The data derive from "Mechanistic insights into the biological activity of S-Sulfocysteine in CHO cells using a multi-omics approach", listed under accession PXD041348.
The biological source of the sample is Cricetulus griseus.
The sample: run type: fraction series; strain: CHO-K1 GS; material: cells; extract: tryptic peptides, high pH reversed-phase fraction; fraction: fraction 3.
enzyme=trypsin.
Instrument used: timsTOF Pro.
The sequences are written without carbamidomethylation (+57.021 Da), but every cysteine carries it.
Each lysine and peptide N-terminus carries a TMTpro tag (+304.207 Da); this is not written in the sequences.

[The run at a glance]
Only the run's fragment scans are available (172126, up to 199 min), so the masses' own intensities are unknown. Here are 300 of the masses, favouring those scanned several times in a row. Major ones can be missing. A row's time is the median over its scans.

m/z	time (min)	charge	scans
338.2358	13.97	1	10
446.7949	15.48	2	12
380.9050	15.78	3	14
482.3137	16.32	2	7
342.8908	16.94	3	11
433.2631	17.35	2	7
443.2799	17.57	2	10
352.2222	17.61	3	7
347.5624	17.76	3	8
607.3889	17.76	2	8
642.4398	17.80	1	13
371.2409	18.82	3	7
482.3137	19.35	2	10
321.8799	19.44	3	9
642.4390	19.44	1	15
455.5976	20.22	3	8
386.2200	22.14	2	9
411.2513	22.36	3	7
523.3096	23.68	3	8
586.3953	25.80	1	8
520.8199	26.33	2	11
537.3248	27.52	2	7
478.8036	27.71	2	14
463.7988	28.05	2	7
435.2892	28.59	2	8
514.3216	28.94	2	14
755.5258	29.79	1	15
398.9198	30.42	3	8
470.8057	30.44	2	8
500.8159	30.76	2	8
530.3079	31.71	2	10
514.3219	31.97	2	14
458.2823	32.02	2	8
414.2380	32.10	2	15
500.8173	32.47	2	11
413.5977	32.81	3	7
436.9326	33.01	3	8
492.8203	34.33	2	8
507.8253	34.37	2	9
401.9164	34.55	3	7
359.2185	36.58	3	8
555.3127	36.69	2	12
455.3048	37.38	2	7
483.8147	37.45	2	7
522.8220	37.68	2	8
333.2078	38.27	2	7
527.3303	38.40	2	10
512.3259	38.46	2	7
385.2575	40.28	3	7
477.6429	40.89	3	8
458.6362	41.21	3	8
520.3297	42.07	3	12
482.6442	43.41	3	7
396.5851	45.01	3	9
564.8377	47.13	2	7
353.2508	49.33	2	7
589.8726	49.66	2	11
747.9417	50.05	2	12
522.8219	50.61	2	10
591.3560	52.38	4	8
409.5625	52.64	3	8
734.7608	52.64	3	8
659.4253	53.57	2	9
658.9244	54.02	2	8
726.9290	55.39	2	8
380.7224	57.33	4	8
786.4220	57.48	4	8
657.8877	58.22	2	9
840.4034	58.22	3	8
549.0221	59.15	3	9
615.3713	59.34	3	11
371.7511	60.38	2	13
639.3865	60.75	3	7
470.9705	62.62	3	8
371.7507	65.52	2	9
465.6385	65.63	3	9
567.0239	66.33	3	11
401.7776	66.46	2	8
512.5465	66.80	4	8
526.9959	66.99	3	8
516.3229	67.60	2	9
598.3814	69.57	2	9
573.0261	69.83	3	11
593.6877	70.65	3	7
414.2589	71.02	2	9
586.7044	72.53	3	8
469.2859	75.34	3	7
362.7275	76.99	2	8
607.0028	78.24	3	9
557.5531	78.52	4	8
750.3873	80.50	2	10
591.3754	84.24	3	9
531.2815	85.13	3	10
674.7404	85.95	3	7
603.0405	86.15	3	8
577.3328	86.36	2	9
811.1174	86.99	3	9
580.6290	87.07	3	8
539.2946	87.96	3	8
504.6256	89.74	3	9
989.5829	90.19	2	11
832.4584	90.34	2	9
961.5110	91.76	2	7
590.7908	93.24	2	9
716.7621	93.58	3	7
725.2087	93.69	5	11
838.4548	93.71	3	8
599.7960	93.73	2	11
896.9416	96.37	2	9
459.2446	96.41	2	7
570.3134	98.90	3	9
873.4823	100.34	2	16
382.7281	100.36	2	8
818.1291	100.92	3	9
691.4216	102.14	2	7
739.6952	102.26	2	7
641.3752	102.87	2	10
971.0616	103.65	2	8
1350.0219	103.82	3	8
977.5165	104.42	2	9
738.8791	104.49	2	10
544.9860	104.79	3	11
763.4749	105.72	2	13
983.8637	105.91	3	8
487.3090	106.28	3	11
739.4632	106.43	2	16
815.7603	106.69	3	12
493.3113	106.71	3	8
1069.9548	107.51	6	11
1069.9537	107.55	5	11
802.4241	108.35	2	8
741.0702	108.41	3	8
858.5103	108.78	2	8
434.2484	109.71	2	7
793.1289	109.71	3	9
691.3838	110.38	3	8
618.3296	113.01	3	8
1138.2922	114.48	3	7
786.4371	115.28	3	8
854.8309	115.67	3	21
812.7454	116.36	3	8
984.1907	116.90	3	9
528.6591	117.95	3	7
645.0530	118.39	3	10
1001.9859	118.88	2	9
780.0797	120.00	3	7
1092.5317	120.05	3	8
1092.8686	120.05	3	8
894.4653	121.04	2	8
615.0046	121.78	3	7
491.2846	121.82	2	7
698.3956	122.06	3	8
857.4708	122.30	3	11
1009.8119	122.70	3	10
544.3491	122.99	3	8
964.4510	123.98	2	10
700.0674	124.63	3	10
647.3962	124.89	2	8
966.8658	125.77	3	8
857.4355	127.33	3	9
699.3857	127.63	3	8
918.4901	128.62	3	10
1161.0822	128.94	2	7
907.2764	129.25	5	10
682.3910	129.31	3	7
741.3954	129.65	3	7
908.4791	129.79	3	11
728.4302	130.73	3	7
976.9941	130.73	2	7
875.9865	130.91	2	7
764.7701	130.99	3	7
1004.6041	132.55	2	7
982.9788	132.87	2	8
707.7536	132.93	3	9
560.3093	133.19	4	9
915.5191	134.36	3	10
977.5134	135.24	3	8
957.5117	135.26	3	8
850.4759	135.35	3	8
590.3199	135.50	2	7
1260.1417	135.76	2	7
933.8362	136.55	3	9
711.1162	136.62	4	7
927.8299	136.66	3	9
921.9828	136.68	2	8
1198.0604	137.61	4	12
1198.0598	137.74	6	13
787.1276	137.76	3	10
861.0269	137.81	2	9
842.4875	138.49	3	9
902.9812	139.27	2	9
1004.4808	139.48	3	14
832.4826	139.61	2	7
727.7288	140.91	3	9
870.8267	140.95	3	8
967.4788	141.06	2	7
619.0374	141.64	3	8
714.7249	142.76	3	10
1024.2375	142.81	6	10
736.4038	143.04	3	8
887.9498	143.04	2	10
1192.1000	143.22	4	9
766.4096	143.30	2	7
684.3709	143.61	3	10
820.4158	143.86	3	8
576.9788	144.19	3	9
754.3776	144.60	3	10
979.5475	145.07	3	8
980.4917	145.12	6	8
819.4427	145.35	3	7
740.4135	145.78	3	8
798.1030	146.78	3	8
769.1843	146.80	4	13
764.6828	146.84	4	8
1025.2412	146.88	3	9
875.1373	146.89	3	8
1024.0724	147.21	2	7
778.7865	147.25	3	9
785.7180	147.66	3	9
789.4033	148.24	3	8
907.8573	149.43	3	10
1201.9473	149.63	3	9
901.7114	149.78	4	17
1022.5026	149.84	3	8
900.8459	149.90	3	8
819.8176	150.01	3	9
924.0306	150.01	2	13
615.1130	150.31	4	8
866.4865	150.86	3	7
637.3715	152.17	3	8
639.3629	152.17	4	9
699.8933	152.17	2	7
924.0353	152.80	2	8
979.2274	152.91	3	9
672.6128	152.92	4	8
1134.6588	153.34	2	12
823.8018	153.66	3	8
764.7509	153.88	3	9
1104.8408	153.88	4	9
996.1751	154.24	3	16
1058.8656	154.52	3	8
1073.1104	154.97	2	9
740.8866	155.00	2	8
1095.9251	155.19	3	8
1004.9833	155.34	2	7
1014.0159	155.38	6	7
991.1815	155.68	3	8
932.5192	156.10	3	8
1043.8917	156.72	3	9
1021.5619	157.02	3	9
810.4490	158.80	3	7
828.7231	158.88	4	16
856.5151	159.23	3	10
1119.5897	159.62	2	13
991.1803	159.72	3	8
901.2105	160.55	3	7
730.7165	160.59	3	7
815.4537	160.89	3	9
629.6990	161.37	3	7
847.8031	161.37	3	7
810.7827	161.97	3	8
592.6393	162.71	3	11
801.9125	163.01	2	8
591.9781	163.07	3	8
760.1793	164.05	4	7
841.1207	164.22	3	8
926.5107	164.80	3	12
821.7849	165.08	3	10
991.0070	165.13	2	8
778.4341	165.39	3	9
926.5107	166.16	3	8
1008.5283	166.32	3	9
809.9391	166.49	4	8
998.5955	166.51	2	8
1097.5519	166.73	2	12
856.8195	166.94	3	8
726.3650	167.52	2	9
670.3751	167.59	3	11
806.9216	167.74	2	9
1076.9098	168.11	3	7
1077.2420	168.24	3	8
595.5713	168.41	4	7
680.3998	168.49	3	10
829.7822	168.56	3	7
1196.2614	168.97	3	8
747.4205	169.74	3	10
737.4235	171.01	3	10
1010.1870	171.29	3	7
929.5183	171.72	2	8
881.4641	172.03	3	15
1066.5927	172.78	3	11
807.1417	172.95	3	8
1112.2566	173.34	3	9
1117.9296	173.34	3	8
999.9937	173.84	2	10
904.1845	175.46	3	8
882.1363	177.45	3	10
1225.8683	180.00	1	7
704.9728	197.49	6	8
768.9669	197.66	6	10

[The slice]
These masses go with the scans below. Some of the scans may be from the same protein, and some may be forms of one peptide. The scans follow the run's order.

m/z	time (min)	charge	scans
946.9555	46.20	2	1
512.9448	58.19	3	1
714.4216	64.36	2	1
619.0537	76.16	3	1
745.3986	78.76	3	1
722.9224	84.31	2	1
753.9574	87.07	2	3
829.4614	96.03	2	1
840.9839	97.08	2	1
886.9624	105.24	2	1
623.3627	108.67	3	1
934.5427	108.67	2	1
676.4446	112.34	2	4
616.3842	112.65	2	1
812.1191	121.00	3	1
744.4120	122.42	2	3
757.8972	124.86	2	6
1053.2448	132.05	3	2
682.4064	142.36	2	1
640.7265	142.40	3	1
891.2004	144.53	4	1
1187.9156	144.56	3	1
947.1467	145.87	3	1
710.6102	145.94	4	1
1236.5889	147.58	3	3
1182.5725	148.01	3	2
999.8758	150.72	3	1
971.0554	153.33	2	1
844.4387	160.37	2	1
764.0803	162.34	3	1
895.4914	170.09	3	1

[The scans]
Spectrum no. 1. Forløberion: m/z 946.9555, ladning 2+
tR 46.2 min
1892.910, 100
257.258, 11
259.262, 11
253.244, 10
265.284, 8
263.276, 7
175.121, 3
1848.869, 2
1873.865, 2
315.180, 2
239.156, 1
Call: QTFCSSQTTSNTAR (possible)
Source protein: DNA-directed RNA polymerase III subunit RPC5 isoform X1 (Polr3e, A0A8C2LEK3), if the peptide is right
Identified fragments: y1 (175.121) | precursor (1892.910)

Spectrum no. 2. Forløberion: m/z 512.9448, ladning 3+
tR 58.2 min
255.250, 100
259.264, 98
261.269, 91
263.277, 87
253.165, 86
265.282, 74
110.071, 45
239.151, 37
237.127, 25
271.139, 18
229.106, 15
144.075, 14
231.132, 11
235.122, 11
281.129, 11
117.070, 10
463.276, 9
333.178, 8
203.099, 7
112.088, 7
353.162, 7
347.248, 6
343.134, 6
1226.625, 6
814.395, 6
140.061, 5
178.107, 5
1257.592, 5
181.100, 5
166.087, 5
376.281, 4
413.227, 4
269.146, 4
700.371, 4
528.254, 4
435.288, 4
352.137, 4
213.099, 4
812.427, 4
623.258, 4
Call: not identified

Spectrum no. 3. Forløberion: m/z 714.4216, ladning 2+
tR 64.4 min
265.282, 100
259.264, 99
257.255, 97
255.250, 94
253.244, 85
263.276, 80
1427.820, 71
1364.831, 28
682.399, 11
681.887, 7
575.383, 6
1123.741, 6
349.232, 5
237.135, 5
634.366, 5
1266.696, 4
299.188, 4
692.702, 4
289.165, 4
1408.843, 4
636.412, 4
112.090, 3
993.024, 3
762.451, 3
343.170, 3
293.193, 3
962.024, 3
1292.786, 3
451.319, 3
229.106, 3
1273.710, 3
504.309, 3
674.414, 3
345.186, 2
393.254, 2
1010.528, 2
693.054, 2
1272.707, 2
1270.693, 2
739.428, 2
Call: LTDSAGQK (probable)
Source protein: UBX domain-containing protein 6 (Ubxn6, G3HCG0)
Identified fragments: y1 (451.319) | b3 (634.366) | y3 (636.412) | y7 (1010.528)

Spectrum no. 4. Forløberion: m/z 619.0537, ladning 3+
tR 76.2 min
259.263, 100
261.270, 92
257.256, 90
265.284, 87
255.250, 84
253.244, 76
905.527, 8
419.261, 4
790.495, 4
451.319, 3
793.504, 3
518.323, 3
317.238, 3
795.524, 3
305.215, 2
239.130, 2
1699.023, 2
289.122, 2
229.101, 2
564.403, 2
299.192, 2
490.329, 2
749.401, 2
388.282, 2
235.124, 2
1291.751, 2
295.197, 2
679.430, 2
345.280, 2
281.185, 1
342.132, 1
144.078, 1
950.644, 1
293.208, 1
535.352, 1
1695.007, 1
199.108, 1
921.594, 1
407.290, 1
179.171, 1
Call: NVKPEDIK (probable)
Source protein: Mitochondrial-processing peptidase subunit alpha (Pmpca, A0A8C2QE55)
Identified fragments: whole tag (305.215) | b1 (419.261) | y1 (451.319) | a2 (490.329) | b2 (518.323) | y2 (564.403) | y3 (679.430) | y5 (905.527) | b6 (1291.751)

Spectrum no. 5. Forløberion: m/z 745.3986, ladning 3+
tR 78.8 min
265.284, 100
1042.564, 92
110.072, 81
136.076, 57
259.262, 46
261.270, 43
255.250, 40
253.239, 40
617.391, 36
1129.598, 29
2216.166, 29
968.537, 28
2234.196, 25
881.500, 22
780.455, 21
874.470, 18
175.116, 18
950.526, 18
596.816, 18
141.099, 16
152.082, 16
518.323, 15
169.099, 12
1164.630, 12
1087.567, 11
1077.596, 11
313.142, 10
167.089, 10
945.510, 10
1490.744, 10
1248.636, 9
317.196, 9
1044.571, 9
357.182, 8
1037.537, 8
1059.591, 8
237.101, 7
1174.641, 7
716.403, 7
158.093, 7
Call: VNVYTSHSPAGTSVQNLR (confident)
Source protein: Lipase (Lipa, G3HQY6)
Identified fragments: H immonium (110.072) | Y immonium (136.076) | y1-NH3 (158.093) | y1 (175.116) | b2 (518.323) | b8++ (596.816) | b3 (617.391) | y6 (716.403) | b4 (780.455) | y8 (874.470) | b5 (881.500) | y9 (945.510) | b6-H2O (950.526) | b6 (968.537) | y10 (1042.564) | b7-H2O (1087.567) | y11 (1129.598) | y12-H2O (1248.636)

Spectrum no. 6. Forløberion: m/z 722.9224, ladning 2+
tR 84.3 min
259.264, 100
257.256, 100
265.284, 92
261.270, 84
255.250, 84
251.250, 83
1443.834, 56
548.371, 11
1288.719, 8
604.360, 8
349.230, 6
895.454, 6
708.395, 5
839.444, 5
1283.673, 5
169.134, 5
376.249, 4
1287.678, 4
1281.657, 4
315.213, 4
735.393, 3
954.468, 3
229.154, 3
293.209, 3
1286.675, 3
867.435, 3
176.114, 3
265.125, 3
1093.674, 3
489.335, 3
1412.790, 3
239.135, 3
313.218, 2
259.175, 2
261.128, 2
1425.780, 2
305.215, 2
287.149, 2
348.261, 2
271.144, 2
Call: QQLLSAEPVR (possible)
Source protein: UBX domain-containing protein 6 (Ubxn6, G3HCG0), if the peptide is right
Identified fragments: whole tag (305.215)

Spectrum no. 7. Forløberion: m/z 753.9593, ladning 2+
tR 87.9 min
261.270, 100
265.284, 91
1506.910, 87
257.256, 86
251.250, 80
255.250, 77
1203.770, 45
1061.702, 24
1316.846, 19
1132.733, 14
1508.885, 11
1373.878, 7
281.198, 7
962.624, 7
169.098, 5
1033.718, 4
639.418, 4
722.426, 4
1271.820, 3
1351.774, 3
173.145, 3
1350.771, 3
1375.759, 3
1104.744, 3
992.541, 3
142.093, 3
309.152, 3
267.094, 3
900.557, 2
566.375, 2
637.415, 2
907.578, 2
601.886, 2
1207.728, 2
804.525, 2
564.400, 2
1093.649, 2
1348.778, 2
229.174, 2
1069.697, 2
Call: GKPAVAALGD (confident)
Source protein: Mitochondrial-processing peptidase subunit alpha (Pmpca, A0A8C2QE55)
Identified fragments: b4 (962.624) | b5 (1061.702) | a6 (1104.744) | b6 (1132.733) | b7 (1203.770) | b8 (1316.846) | b9 (1373.878) | precursor (1506.910)

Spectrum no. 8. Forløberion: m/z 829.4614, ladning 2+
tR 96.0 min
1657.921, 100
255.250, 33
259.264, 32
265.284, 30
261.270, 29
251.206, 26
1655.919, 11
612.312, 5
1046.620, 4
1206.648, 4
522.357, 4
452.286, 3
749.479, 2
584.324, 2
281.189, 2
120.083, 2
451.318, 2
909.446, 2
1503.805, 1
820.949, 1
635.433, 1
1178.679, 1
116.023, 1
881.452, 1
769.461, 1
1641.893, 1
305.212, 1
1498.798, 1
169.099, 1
Call: FCPAENIAK (probable)
Source protein: Mitochondrial-processing peptidase subunit alpha (Pmpca, A0A8C2QE55)
Identified fragments: F immonium (120.083) | whole tag (305.212) | y1 (451.318) | b1 (452.286) | y2 (522.357) | a2 (584.324) | b2 (612.312) | y3 (635.433) | y4 (749.479) | precursor-NH3++ (820.949) | a5 (881.452) | b5 (909.446) | y7 (1046.620) | y8 (1206.648) | precursor (1657.921)

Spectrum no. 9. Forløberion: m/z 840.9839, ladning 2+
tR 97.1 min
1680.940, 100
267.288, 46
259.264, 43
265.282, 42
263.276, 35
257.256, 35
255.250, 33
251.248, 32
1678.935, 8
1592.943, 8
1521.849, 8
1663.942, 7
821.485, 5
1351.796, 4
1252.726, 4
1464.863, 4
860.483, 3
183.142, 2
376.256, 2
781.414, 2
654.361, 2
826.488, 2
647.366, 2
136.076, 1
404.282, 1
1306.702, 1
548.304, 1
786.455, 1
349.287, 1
Call: NEVNVPCLK (possible)
Source protein: Protein furry-like-like (I79_020946, G3IBC6), if the peptide is right
Identified fragments: b2 (548.304) | b3 (647.366) | y4 (821.485) | b5 (860.483)

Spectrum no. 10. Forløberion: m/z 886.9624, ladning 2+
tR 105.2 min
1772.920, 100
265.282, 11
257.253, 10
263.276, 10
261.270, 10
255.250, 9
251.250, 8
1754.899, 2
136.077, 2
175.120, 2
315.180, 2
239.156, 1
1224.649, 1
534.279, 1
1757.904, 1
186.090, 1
Call: NDGVGQISGFYVGR (possible)
Source protein: Ferroptosis suppressor protein 1 (Aifm2, A0A9J7F115), if the peptide is right
Identified fragments: Y immonium (136.077) | y1 (175.120) | b2 (534.279) | precursor (1772.920)

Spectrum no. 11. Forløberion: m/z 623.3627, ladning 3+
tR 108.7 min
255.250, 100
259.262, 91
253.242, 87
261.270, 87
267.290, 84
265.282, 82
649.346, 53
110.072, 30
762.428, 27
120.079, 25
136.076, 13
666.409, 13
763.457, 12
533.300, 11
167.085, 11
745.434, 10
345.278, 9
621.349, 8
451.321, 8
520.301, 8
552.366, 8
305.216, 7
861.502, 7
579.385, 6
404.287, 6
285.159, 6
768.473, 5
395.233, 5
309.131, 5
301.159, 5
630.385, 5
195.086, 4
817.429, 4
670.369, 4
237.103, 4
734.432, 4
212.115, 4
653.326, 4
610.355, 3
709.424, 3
Call: SQEIVPFPNTK (confident)
Source protein: Uncharacterized protein KIAA0319 (I79_008730, G3HDW3)
Identified fragments: F immonium (120.079) | whole tag (305.216) | y1 (451.321) | b2 (520.301) | y2 (552.366) | a3 (621.349) | b3 (649.346) | y3 (666.409) | a4 (734.432) | b4 (762.428) | y4 (763.457) | b5 (861.502)

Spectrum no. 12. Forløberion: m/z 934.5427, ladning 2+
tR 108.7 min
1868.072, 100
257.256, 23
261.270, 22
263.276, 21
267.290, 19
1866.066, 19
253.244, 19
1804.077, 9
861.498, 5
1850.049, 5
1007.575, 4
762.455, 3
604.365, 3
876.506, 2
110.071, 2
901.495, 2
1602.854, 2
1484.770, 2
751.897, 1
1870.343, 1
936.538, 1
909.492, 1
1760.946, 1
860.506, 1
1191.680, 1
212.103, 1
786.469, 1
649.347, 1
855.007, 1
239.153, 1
Call: SQEIVPFPNTK (possible)
Source protein: Uncharacterized protein KIAA0319 (I79_008730, G3HDW3), if the peptide is right
Identified fragments: b3 (649.347) | b5 (861.498) | y6 (1007.575) | precursor (1868.072)

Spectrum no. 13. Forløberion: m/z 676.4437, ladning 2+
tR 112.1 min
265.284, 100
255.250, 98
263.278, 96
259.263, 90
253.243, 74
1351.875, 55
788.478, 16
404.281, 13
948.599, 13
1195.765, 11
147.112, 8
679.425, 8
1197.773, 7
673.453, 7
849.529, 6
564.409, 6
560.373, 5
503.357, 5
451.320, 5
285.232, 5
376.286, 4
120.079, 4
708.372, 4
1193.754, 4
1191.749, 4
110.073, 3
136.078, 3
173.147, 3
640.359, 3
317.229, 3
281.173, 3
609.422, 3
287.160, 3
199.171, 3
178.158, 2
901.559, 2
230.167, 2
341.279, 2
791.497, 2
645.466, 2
Call: VVGIDLK (probable)
Source protein: Ferroptosis suppressor protein 1 (Aifm2, A0A9J7F115)
Identified fragments: a1 (376.286) | b1 (404.281) | y1 (451.320) | b2 (503.357) | b3 (560.373) | y2 (564.409) | b4 (673.453) | y3 (679.425) | b5 (788.478) | y5 (849.529) | b6 (901.559) | y6 (948.599) | precursor (1351.875)

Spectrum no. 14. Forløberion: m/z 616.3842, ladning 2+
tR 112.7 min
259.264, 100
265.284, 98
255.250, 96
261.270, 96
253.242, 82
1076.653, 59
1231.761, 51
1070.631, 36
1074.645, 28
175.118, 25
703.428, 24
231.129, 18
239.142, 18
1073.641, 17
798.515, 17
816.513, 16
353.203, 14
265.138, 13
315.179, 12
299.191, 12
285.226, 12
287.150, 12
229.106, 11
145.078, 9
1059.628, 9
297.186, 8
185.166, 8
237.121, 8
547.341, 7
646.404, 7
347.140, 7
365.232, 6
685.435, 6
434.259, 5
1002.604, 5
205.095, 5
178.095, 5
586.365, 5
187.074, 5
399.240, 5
Call: ELVGLLQR (probable)
Source protein: Phospholysine phosphohistidine inorganic pyrophosphate phosphatase (Lhpp, A0A8C2MTG4)
Identified fragments: y1 (175.118) | y3-NH3 (399.240) | b1 (434.259) | b2 (547.341) | y5 (586.365) | b3 (646.404) | y6 (685.435) | b4 (703.428) | y7 (798.515) | b5 (816.513) | precursor (1231.761)

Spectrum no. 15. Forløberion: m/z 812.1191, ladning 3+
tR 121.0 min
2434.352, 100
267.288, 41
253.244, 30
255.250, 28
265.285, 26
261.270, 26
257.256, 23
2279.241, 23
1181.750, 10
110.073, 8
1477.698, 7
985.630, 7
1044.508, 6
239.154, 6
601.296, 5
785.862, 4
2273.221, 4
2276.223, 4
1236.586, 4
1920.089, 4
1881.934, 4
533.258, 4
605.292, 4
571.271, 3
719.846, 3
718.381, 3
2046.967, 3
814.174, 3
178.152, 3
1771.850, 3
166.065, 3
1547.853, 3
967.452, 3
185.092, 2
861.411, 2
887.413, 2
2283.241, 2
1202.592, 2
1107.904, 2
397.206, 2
Call: KTFPVSYDLEELQTR (possible)
Source protein: UDP-glucuronosyltransferase (LOC100755423, A0A8C2L8W6), if the peptide is right
Identified fragments: b3 (985.630) | b5 (1181.750) | y10-NH3 (1236.586) | precursor (2434.352)

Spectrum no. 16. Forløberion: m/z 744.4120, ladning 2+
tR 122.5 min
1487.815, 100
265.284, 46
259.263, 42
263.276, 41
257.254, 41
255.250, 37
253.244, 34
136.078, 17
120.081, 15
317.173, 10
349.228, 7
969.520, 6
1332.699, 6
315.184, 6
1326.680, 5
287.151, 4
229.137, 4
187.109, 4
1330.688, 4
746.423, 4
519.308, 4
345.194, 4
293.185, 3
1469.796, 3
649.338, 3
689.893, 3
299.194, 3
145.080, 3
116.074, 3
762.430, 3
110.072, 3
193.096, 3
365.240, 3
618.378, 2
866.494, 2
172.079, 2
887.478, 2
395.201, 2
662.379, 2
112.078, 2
Call: VDVFTNLGYR (probable)
Source protein: THO complex subunit 6 homolog (Thoc6, G3I021)
Identified fragments: F immonium (120.081) | Y immonium (136.078) | y3 (395.201) | b2 (519.308) | b3 (618.378) | b5 (866.494) | y8 (969.520) | precursor (1487.815)

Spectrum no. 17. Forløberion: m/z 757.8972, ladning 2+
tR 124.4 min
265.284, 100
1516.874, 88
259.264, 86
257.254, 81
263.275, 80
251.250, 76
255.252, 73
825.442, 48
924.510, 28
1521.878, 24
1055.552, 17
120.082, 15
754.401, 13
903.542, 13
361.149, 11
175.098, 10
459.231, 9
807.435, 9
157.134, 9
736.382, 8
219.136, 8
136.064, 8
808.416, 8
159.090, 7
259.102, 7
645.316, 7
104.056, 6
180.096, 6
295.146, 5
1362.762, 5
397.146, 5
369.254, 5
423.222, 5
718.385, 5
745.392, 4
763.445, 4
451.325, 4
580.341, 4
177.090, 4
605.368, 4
Call: none found

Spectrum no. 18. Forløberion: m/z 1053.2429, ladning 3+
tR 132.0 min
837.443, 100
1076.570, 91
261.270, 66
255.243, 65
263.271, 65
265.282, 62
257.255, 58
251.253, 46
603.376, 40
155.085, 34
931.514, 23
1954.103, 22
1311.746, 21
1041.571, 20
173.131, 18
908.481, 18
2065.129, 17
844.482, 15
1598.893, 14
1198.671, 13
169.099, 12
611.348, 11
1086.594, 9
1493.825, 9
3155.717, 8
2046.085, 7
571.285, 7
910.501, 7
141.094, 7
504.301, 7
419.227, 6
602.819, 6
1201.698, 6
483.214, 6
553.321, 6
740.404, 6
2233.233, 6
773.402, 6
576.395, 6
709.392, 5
Call: AQVPGSSPGLLSLSLNQQPAAPECK (confident)
Source protein: THO complex subunit 6 homolog (Thoc6, G3I021)
Identified fragments: y4++ (419.227) | y8++ (602.819) | b3 (603.376) | y2 (611.348) | y4 (837.443) | b6 (844.482) | y5 (908.481) | b7 (931.514) | y7 (1076.570) | b10 (1198.671) | b11 (1311.746) | b14 (1598.893) | b17 (1954.103) | b18-NH3 (2065.129)

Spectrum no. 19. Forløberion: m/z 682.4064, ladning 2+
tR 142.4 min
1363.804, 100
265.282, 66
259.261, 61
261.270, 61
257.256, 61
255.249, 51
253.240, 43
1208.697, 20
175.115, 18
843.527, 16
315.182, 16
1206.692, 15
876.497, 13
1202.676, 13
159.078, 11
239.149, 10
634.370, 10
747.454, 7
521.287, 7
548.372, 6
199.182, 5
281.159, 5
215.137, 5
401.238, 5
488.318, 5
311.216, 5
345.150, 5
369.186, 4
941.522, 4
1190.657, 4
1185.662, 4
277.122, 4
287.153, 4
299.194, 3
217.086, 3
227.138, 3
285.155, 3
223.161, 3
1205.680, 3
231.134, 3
Call: TDLIELLSR (probable)
Source protein: Protein furry-like-like (I79_020946, G3IBC6)
Identified fragments: y4 (488.318) | b2 (521.287) | b3 (634.370) | b4 (747.454) | y7 (843.527) | b5 (876.497) | y8-NH3 (941.522) | precursor (1363.804)

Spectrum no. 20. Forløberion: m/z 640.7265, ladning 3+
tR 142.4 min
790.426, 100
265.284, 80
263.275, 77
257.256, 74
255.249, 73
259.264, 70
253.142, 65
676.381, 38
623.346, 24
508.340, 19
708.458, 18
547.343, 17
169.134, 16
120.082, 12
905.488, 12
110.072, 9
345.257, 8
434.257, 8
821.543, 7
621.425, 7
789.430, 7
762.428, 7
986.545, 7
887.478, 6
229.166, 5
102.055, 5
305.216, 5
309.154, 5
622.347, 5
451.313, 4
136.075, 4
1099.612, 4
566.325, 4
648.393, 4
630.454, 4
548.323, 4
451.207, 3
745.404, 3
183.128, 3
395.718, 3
Call: ELENPVLISLGK (confident)
Source protein: Phospholysine phosphohistidine inorganic pyrophosphate phosphatase (Lhpp, A0A8C2MTG4)
Identified fragments: E immonium (102.055) | whole tag (305.216) | b1 (434.257) | y2 (508.340) | b2 (547.343) | y3 (621.425) | a3 (648.393) | b3 (676.381) | y4 (708.458) | a4 (762.428) | b4 (790.426) | y5 (821.543) | b5 (887.478) | b6 (986.545)

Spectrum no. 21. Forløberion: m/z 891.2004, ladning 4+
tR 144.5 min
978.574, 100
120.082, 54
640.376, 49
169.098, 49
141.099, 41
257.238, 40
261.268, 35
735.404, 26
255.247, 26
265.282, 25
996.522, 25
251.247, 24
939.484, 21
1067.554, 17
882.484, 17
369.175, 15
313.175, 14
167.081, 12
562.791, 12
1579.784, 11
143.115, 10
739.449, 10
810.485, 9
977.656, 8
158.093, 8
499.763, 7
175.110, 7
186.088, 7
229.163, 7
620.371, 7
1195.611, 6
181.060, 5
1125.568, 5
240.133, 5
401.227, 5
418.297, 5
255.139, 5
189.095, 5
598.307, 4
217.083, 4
Call: LAMDFGGAGAAQQGLTDSCQSGGVPAAVPSLAPR (probable)
Source protein: Polyadenylate-binding protein (Pabpc4, A0A8C2MFB6)
Identified fragments: F immonium (120.082) | y1-NH3 (158.093) | internal PA (169.098) | internal QG (186.088) | internal TD (217.083) | internal PAA (240.133) | b1 (418.297) | b3 (620.371) | y6 (640.376) | b4 (735.404) | y7 (739.449) | y8 (810.485) | b5 (882.484) | b6 (939.484) | y10 (978.574) | b7 (996.522) | b8 (1067.554) | b10 (1195.611) | b14 (1579.784)

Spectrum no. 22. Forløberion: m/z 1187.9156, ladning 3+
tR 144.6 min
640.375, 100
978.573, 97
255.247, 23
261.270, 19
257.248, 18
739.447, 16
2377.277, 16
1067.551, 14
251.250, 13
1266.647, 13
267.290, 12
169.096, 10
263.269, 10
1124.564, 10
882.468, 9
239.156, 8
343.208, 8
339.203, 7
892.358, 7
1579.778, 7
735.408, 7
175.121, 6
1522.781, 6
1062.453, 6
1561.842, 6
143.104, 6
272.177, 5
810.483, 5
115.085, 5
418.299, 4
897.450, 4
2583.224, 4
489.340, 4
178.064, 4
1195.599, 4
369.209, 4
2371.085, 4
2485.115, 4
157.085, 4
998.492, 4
Same neutral mass as scan 21, at another charge and at about the same time. Shared peaks include that scan's b5, b8, b10, b14, y6, y7, y8 and y10.
Call: LAMDFGGAGAAQQGLTDSCQSGGVPAAVPSLAPR (probable)
Source protein: Polyadenylate-binding protein (Pabpc4, A0A8C2MFB6)
Identified fragments: internal PA (169.096) | y1 (175.121) | y2 (272.177) | internal VPAA (339.203) | y3 (343.208) | b1 (418.299) | b2 (489.340) | y6 (640.375) | b4 (735.408) | y7 (739.447) | y8 (810.483) | b5 (882.468) | y10 (978.573) | b8 (1067.551) | b9 (1124.564) | b10 (1195.599) | b11 (1266.647) | b13 (1522.781) | b14 (1579.778) | b21 (2371.085) | b23 (2485.115)

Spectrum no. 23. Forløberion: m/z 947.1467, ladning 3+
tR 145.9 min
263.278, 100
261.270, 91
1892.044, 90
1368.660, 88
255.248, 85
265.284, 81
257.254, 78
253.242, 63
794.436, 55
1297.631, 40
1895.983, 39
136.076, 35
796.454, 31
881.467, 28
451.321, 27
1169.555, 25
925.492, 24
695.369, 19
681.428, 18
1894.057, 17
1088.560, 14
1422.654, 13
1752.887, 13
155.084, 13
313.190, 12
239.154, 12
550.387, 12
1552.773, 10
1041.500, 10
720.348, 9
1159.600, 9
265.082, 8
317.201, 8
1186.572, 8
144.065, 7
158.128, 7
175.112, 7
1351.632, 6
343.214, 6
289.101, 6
Call: FNEVSCQQAAIQAYEDMVK (confident)
Source protein: Ferroptosis suppressor protein 1 (Aifm2, A0A9J7F115)
Identified fragments: Y immonium (136.076) | y1 (451.321) | y2 (550.387) | y3 (681.428) | b3 (695.369) | b4 (794.436) | y4 (796.454) | b5 (881.467) | y5 (925.492) | b6 (1041.500) | y6 (1088.560) | y7 (1159.600) | b7 (1169.555) | b9-NH3 (1351.632) | b9 (1368.660) | b10-NH3 (1422.654) | b11 (1552.773)

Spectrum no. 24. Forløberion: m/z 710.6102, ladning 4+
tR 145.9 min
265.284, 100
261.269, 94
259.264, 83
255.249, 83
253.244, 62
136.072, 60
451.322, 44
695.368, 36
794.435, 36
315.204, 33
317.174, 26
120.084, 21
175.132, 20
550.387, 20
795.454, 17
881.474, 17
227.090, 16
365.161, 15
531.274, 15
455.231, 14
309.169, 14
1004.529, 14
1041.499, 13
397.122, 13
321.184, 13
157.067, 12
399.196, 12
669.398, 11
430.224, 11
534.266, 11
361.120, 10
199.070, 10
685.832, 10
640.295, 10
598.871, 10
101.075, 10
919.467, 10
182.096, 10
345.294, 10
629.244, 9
Same neutral mass as scan 23, at another charge and at about the same time. The peaks in common include that scan's b3, b4, b5, b6, y1 and y2.
Call: FNEVSCQQAAIQAYEDMVK (probable)
Source protein: Ferroptosis suppressor protein 1 (Aifm2, A0A9J7F115)
Identified fragments: y1 (451.322) | y2 (550.387) | b3 (695.368) | b4 (794.435) | b5 (881.474) | b6 (1041.499)

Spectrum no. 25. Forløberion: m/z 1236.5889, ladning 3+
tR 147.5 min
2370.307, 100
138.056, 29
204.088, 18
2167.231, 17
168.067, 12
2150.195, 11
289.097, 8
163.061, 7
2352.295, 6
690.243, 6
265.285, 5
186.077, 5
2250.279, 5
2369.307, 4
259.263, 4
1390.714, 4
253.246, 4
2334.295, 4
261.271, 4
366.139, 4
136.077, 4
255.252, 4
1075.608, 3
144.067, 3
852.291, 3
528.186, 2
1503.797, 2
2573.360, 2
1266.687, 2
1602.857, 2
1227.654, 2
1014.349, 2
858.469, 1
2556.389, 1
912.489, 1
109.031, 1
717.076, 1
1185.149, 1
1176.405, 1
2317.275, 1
Call: YDLPASIYYIVN[Glycan:HexNAc2Hex7]K (probable)
Source protein: Lipase (Lipa, G3HQY6)
Identified fragments: Y immonium (136.077) | HexNAc fragment (138.056) | HexNAc fragment (144.067) | HexNAc-2H2O (168.067) | HexNAc-H2O (186.077) | HexNAc (204.088) | HexHexNAc (366.139) | Hex2HexNAc (528.186) | Y2+++ (858.469) | Y3+++ (912.489) | b8 (1227.654) | b9 (1390.714) | b10 (1503.797) | b11 (1602.857) | Y0 (2167.231) | Y1 (2370.307) | Y2 (2573.360)

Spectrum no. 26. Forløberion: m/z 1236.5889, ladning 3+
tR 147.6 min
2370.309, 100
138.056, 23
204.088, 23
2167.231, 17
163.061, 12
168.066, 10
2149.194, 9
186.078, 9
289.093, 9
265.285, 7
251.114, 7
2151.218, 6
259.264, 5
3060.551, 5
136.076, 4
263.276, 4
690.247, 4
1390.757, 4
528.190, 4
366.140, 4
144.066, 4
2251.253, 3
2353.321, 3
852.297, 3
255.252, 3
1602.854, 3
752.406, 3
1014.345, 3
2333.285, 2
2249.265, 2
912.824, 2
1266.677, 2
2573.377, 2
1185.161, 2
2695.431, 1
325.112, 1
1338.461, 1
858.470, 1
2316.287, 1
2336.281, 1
Call: no confident match

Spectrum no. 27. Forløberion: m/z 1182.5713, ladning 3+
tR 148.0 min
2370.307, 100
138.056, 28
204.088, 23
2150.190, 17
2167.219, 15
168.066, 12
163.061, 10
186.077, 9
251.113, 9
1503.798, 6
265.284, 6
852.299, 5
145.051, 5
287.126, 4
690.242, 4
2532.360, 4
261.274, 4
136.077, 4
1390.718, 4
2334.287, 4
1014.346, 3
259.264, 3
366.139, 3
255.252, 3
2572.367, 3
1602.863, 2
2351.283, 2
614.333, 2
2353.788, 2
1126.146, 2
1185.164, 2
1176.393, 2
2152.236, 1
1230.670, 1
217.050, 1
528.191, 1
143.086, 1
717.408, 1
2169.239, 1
Call: YDLPASIYYIVN[Glycan:HexNAc2Hex6]K (probable)
Source protein: Lipase (Lipa, G3HQY6)
Identified fragments: Y immonium (136.077) | HexNAc fragment (138.056) | HexNAc-2H2O (168.066) | HexNAc-H2O (186.077) | HexNAc (204.088) | HexHexNAc (366.139) | Hex2HexNAc (528.191) | b9 (1390.718) | b10 (1503.798) | b11 (1602.863) | Y0 (2167.219) | Y1 (2370.307)

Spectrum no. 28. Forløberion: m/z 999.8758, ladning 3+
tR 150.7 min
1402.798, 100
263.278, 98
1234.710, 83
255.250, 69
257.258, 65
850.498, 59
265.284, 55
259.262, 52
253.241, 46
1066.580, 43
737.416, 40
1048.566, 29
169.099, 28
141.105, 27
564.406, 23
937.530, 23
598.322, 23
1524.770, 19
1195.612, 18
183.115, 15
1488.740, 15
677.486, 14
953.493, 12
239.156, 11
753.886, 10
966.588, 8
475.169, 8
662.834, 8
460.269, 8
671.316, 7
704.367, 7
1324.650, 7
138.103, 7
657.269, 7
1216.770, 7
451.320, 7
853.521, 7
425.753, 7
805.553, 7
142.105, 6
Call: LGFDISEEEVTAPAPATCQILK (confident)
Source protein: Phospholysine phosphohistidine inorganic pyrophosphate phosphatase (Lhpp, A0A8C2MTG4)
Identified fragments: y1 (451.320) | internal SEEE (475.169) | y2 (564.406) | internal PATCQI (671.316) | y3 (677.486) | b4 (737.416) | y4 (805.553) | b5 (850.498) | b6 (937.530) | b7-H2O (1048.566) | b7 (1066.580) | b8 (1195.612) | y8 (1234.710) | b9 (1324.650) | y10 (1402.798) | b11 (1524.770)

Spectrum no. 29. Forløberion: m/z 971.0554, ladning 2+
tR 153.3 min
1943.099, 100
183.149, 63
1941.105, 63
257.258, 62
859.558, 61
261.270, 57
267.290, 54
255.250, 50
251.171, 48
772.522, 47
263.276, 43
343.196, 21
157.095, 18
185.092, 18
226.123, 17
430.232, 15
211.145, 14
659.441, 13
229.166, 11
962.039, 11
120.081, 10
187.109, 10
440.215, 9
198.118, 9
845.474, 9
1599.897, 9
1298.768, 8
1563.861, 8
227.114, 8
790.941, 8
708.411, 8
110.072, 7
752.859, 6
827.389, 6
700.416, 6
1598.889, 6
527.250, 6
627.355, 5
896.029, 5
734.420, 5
Call: LQLLSPQVDVNSPIN (likely)
Source protein: Protein furry-like-like (I79_020946, G3IBC6), if the peptide is right
Identified fragments: y3 (343.196) | y4 (430.232) | internal PQVD (440.215) | y5-NH3 (527.250) | b3 (659.441) | b4 (772.522) | b5 (859.558) | precursor-H2O++ (962.039) | b9 (1298.768) | b12 (1598.889) | b12 M+1 (1599.897) | precursor (1941.105)

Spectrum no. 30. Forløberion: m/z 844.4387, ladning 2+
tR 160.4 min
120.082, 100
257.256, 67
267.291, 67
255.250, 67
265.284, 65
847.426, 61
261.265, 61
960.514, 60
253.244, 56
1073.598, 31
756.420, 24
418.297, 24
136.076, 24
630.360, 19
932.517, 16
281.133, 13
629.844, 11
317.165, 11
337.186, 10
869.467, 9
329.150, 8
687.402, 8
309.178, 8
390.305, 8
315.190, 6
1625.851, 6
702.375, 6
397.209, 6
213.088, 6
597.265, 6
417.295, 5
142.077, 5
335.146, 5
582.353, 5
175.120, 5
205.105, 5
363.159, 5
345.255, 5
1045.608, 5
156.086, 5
Call: LPDGCLLQGTFY (confident)
Source protein: UBX domain-containing protein 6 (Ubxn6, G3HCG0)
Identified fragments: F immonium (120.082) | Y immonium (136.076) | y2 (329.150) | a1 (390.305) | b1 (418.297) | y5-H2O (597.265) | b4 (687.402) | b5 (847.426) | a6 (932.517) | b6 (960.514) | a7 (1045.608) | b7 (1073.598)

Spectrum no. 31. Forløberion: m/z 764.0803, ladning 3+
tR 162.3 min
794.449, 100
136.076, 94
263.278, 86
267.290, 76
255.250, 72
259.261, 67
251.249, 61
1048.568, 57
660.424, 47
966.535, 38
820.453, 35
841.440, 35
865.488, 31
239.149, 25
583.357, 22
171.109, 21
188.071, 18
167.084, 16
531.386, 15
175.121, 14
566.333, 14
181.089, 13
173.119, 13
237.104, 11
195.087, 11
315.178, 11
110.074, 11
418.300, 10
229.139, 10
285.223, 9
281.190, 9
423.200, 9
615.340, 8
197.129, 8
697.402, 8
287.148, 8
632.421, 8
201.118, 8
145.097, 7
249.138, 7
Call: LLECLDYLTAPNPPTIR (confident)
Source protein: E3 ubiquitin-protein ligase Midline-1 (Mid1, G3HV95)
Identified fragments: Y immonium (136.076) | y1 (175.121) | b1 (418.300) | b2 (531.386) | y5-NH3 (566.333) | y5 (583.357) | a3 (632.421) | b3 (660.424) | y6 (697.402) | y7 (794.449) | b4 (820.453) | y8 (865.488) | y9 (966.535) | b6 (1048.568)

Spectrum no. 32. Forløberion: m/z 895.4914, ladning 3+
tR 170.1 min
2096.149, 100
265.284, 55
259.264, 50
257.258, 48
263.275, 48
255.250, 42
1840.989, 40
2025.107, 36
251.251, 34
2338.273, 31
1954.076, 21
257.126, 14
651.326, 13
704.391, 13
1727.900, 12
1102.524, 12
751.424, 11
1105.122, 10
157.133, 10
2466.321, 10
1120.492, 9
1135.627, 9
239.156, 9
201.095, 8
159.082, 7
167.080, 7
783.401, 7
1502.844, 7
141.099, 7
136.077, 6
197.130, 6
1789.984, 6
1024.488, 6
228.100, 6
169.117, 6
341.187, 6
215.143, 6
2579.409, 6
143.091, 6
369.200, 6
Call: AAGAEPATCVLRPELLAAIEQLS (confident)
Source protein: UBX domain-containing protein 6 (Ubxn6, G3HCG0)
Identified fragments: b5 (704.391) | b19++ (1105.122) | b14 (1727.900) | b15 (1840.989) | b16 (1954.076) | b17 (2025.107) | b18 (2096.149) | b20 (2338.273) | b21 (2466.321) | b22 (2579.409)

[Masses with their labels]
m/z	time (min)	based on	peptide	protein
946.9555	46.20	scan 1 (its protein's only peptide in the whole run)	QTFCSSQTTSNTAR (uncertain)	Polr3e, if the peptide is right (rests on one peptide)
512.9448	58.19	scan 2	unknown	-
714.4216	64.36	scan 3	LTDSAGQK	Ubxn6
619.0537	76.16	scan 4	NVKPEDIK	Pmpca
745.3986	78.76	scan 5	VNVYTSHSPAGTSVQNLR	Lipa
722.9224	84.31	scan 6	QQLLSAEPVR (uncertain)	Ubxn6, if the peptide is right
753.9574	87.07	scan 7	GKPAVAALGD	Pmpca
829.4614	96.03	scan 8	FCPAENIAK	Pmpca
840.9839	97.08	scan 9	NEVNVPCLK (only a guess)	Protein furry-like-like (G3IBC6), if the peptide is right
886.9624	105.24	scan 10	NDGVGQISGFYVGR (uncertain)	Aifm2, if the peptide is right
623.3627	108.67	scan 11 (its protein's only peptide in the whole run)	SQEIVPFPNTK	Uncharacterized protein KIAA0319 (G3HDW3) (rests on one peptide)
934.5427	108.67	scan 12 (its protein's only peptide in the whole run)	SQEIVPFPNTK (uncertain)	Uncharacterized protein KIAA0319 (G3HDW3), if the peptide is right (rests on one peptide)
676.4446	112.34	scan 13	VVGIDLK	Aifm2
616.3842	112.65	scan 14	ELVGLLQR	Lhpp
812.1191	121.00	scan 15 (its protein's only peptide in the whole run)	KTFPVSYDLEELQTR (only a guess)	UDP-glucuronosyltransferase (A0A8C2L8W6), if the peptide is right (rests on one peptide)
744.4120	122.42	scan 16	VDVFTNLGYR	Thoc6
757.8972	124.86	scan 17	unknown	-
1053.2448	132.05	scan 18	AQVPGSSPGLLSLSLNQQPAAPECK	Thoc6
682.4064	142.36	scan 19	TDLIELLSR	Protein furry-like-like (G3IBC6)
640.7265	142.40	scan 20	ELENPVLISLGK	Lhpp
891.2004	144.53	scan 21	LAMDFGGAGAAQQGLTDSCQSGGVPAAVPSLAPR	Pabpc4
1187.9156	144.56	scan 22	LAMDFGGAGAAQQGLTDSCQSGGVPAAVPSLAPR	Pabpc4
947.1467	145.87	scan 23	FNEVSCQQAAIQAYEDMVK	Aifm2
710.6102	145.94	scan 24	FNEVSCQQAAIQAYEDMVK	Aifm2
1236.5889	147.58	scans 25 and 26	YDLPASIYYIVN[Glycan:HexNAc2Hex7]K	Lipa
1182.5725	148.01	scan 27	YDLPASIYYIVN[Glycan:HexNAc2Hex6]K	Lipa
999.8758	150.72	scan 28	LGFDISEEEVTAPAPATCQILK	Lhpp
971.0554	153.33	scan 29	LQLLSPQVDVNSPIN (uncertain)	Protein furry-like-like (G3IBC6), if the peptide is right
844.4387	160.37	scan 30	LPDGCLLQGTFY	Ubxn6
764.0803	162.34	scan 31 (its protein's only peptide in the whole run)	LLECLDYLTAPNPPTIR	Mid1 (rests on one peptide)
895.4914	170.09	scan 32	AAGAEPATCVLRPELLAAIEQLS	Ubxn6

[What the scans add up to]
- Scans 3, 30 and 32: 3 peptides of UBX domain-containing protein 6 (Ubxn6, G3HCG0). These scans cover residues 23-30, 343-354 and 420-442 of its 442 residues. Scan 6 may belong here too.
- Scans 4, 7 and 8: 3 peptides of Mitochondrial-processing peptidase subunit alpha (Pmpca, A0A8C2QE55). These scans cover residues 223-231, 470-477 and 486-495 of its 524 residues.
- Scans 5, 25 and 27: 2 peptides of Lipase (Lipa, G3HQY6). These scans cover residues 148-160 and 275-292 of its 397 residues.
- Scans 13, 23 and 24: 2 peptides of Ferroptosis suppressor protein 1 (Aifm2, A0A9J7F115). These scans cover residues 107-113 and 144-162 of its 399 residues. Scan 10 may belong here too.
- Scans 14, 20 and 28: 3 peptides of Phospholysine phosphohistidine inorganic pyrophosphate phosphatase (Lhpp, A0A8C2MTG4). These scans cover residues 63-92 and 144-155 of its 270 residues.
- Scans 16 and 18: 2 peptides of THO complex subunit 6 homolog (Thoc6, G3I021). These scans cover residues 291-315 and 326-335 of its 341 residues.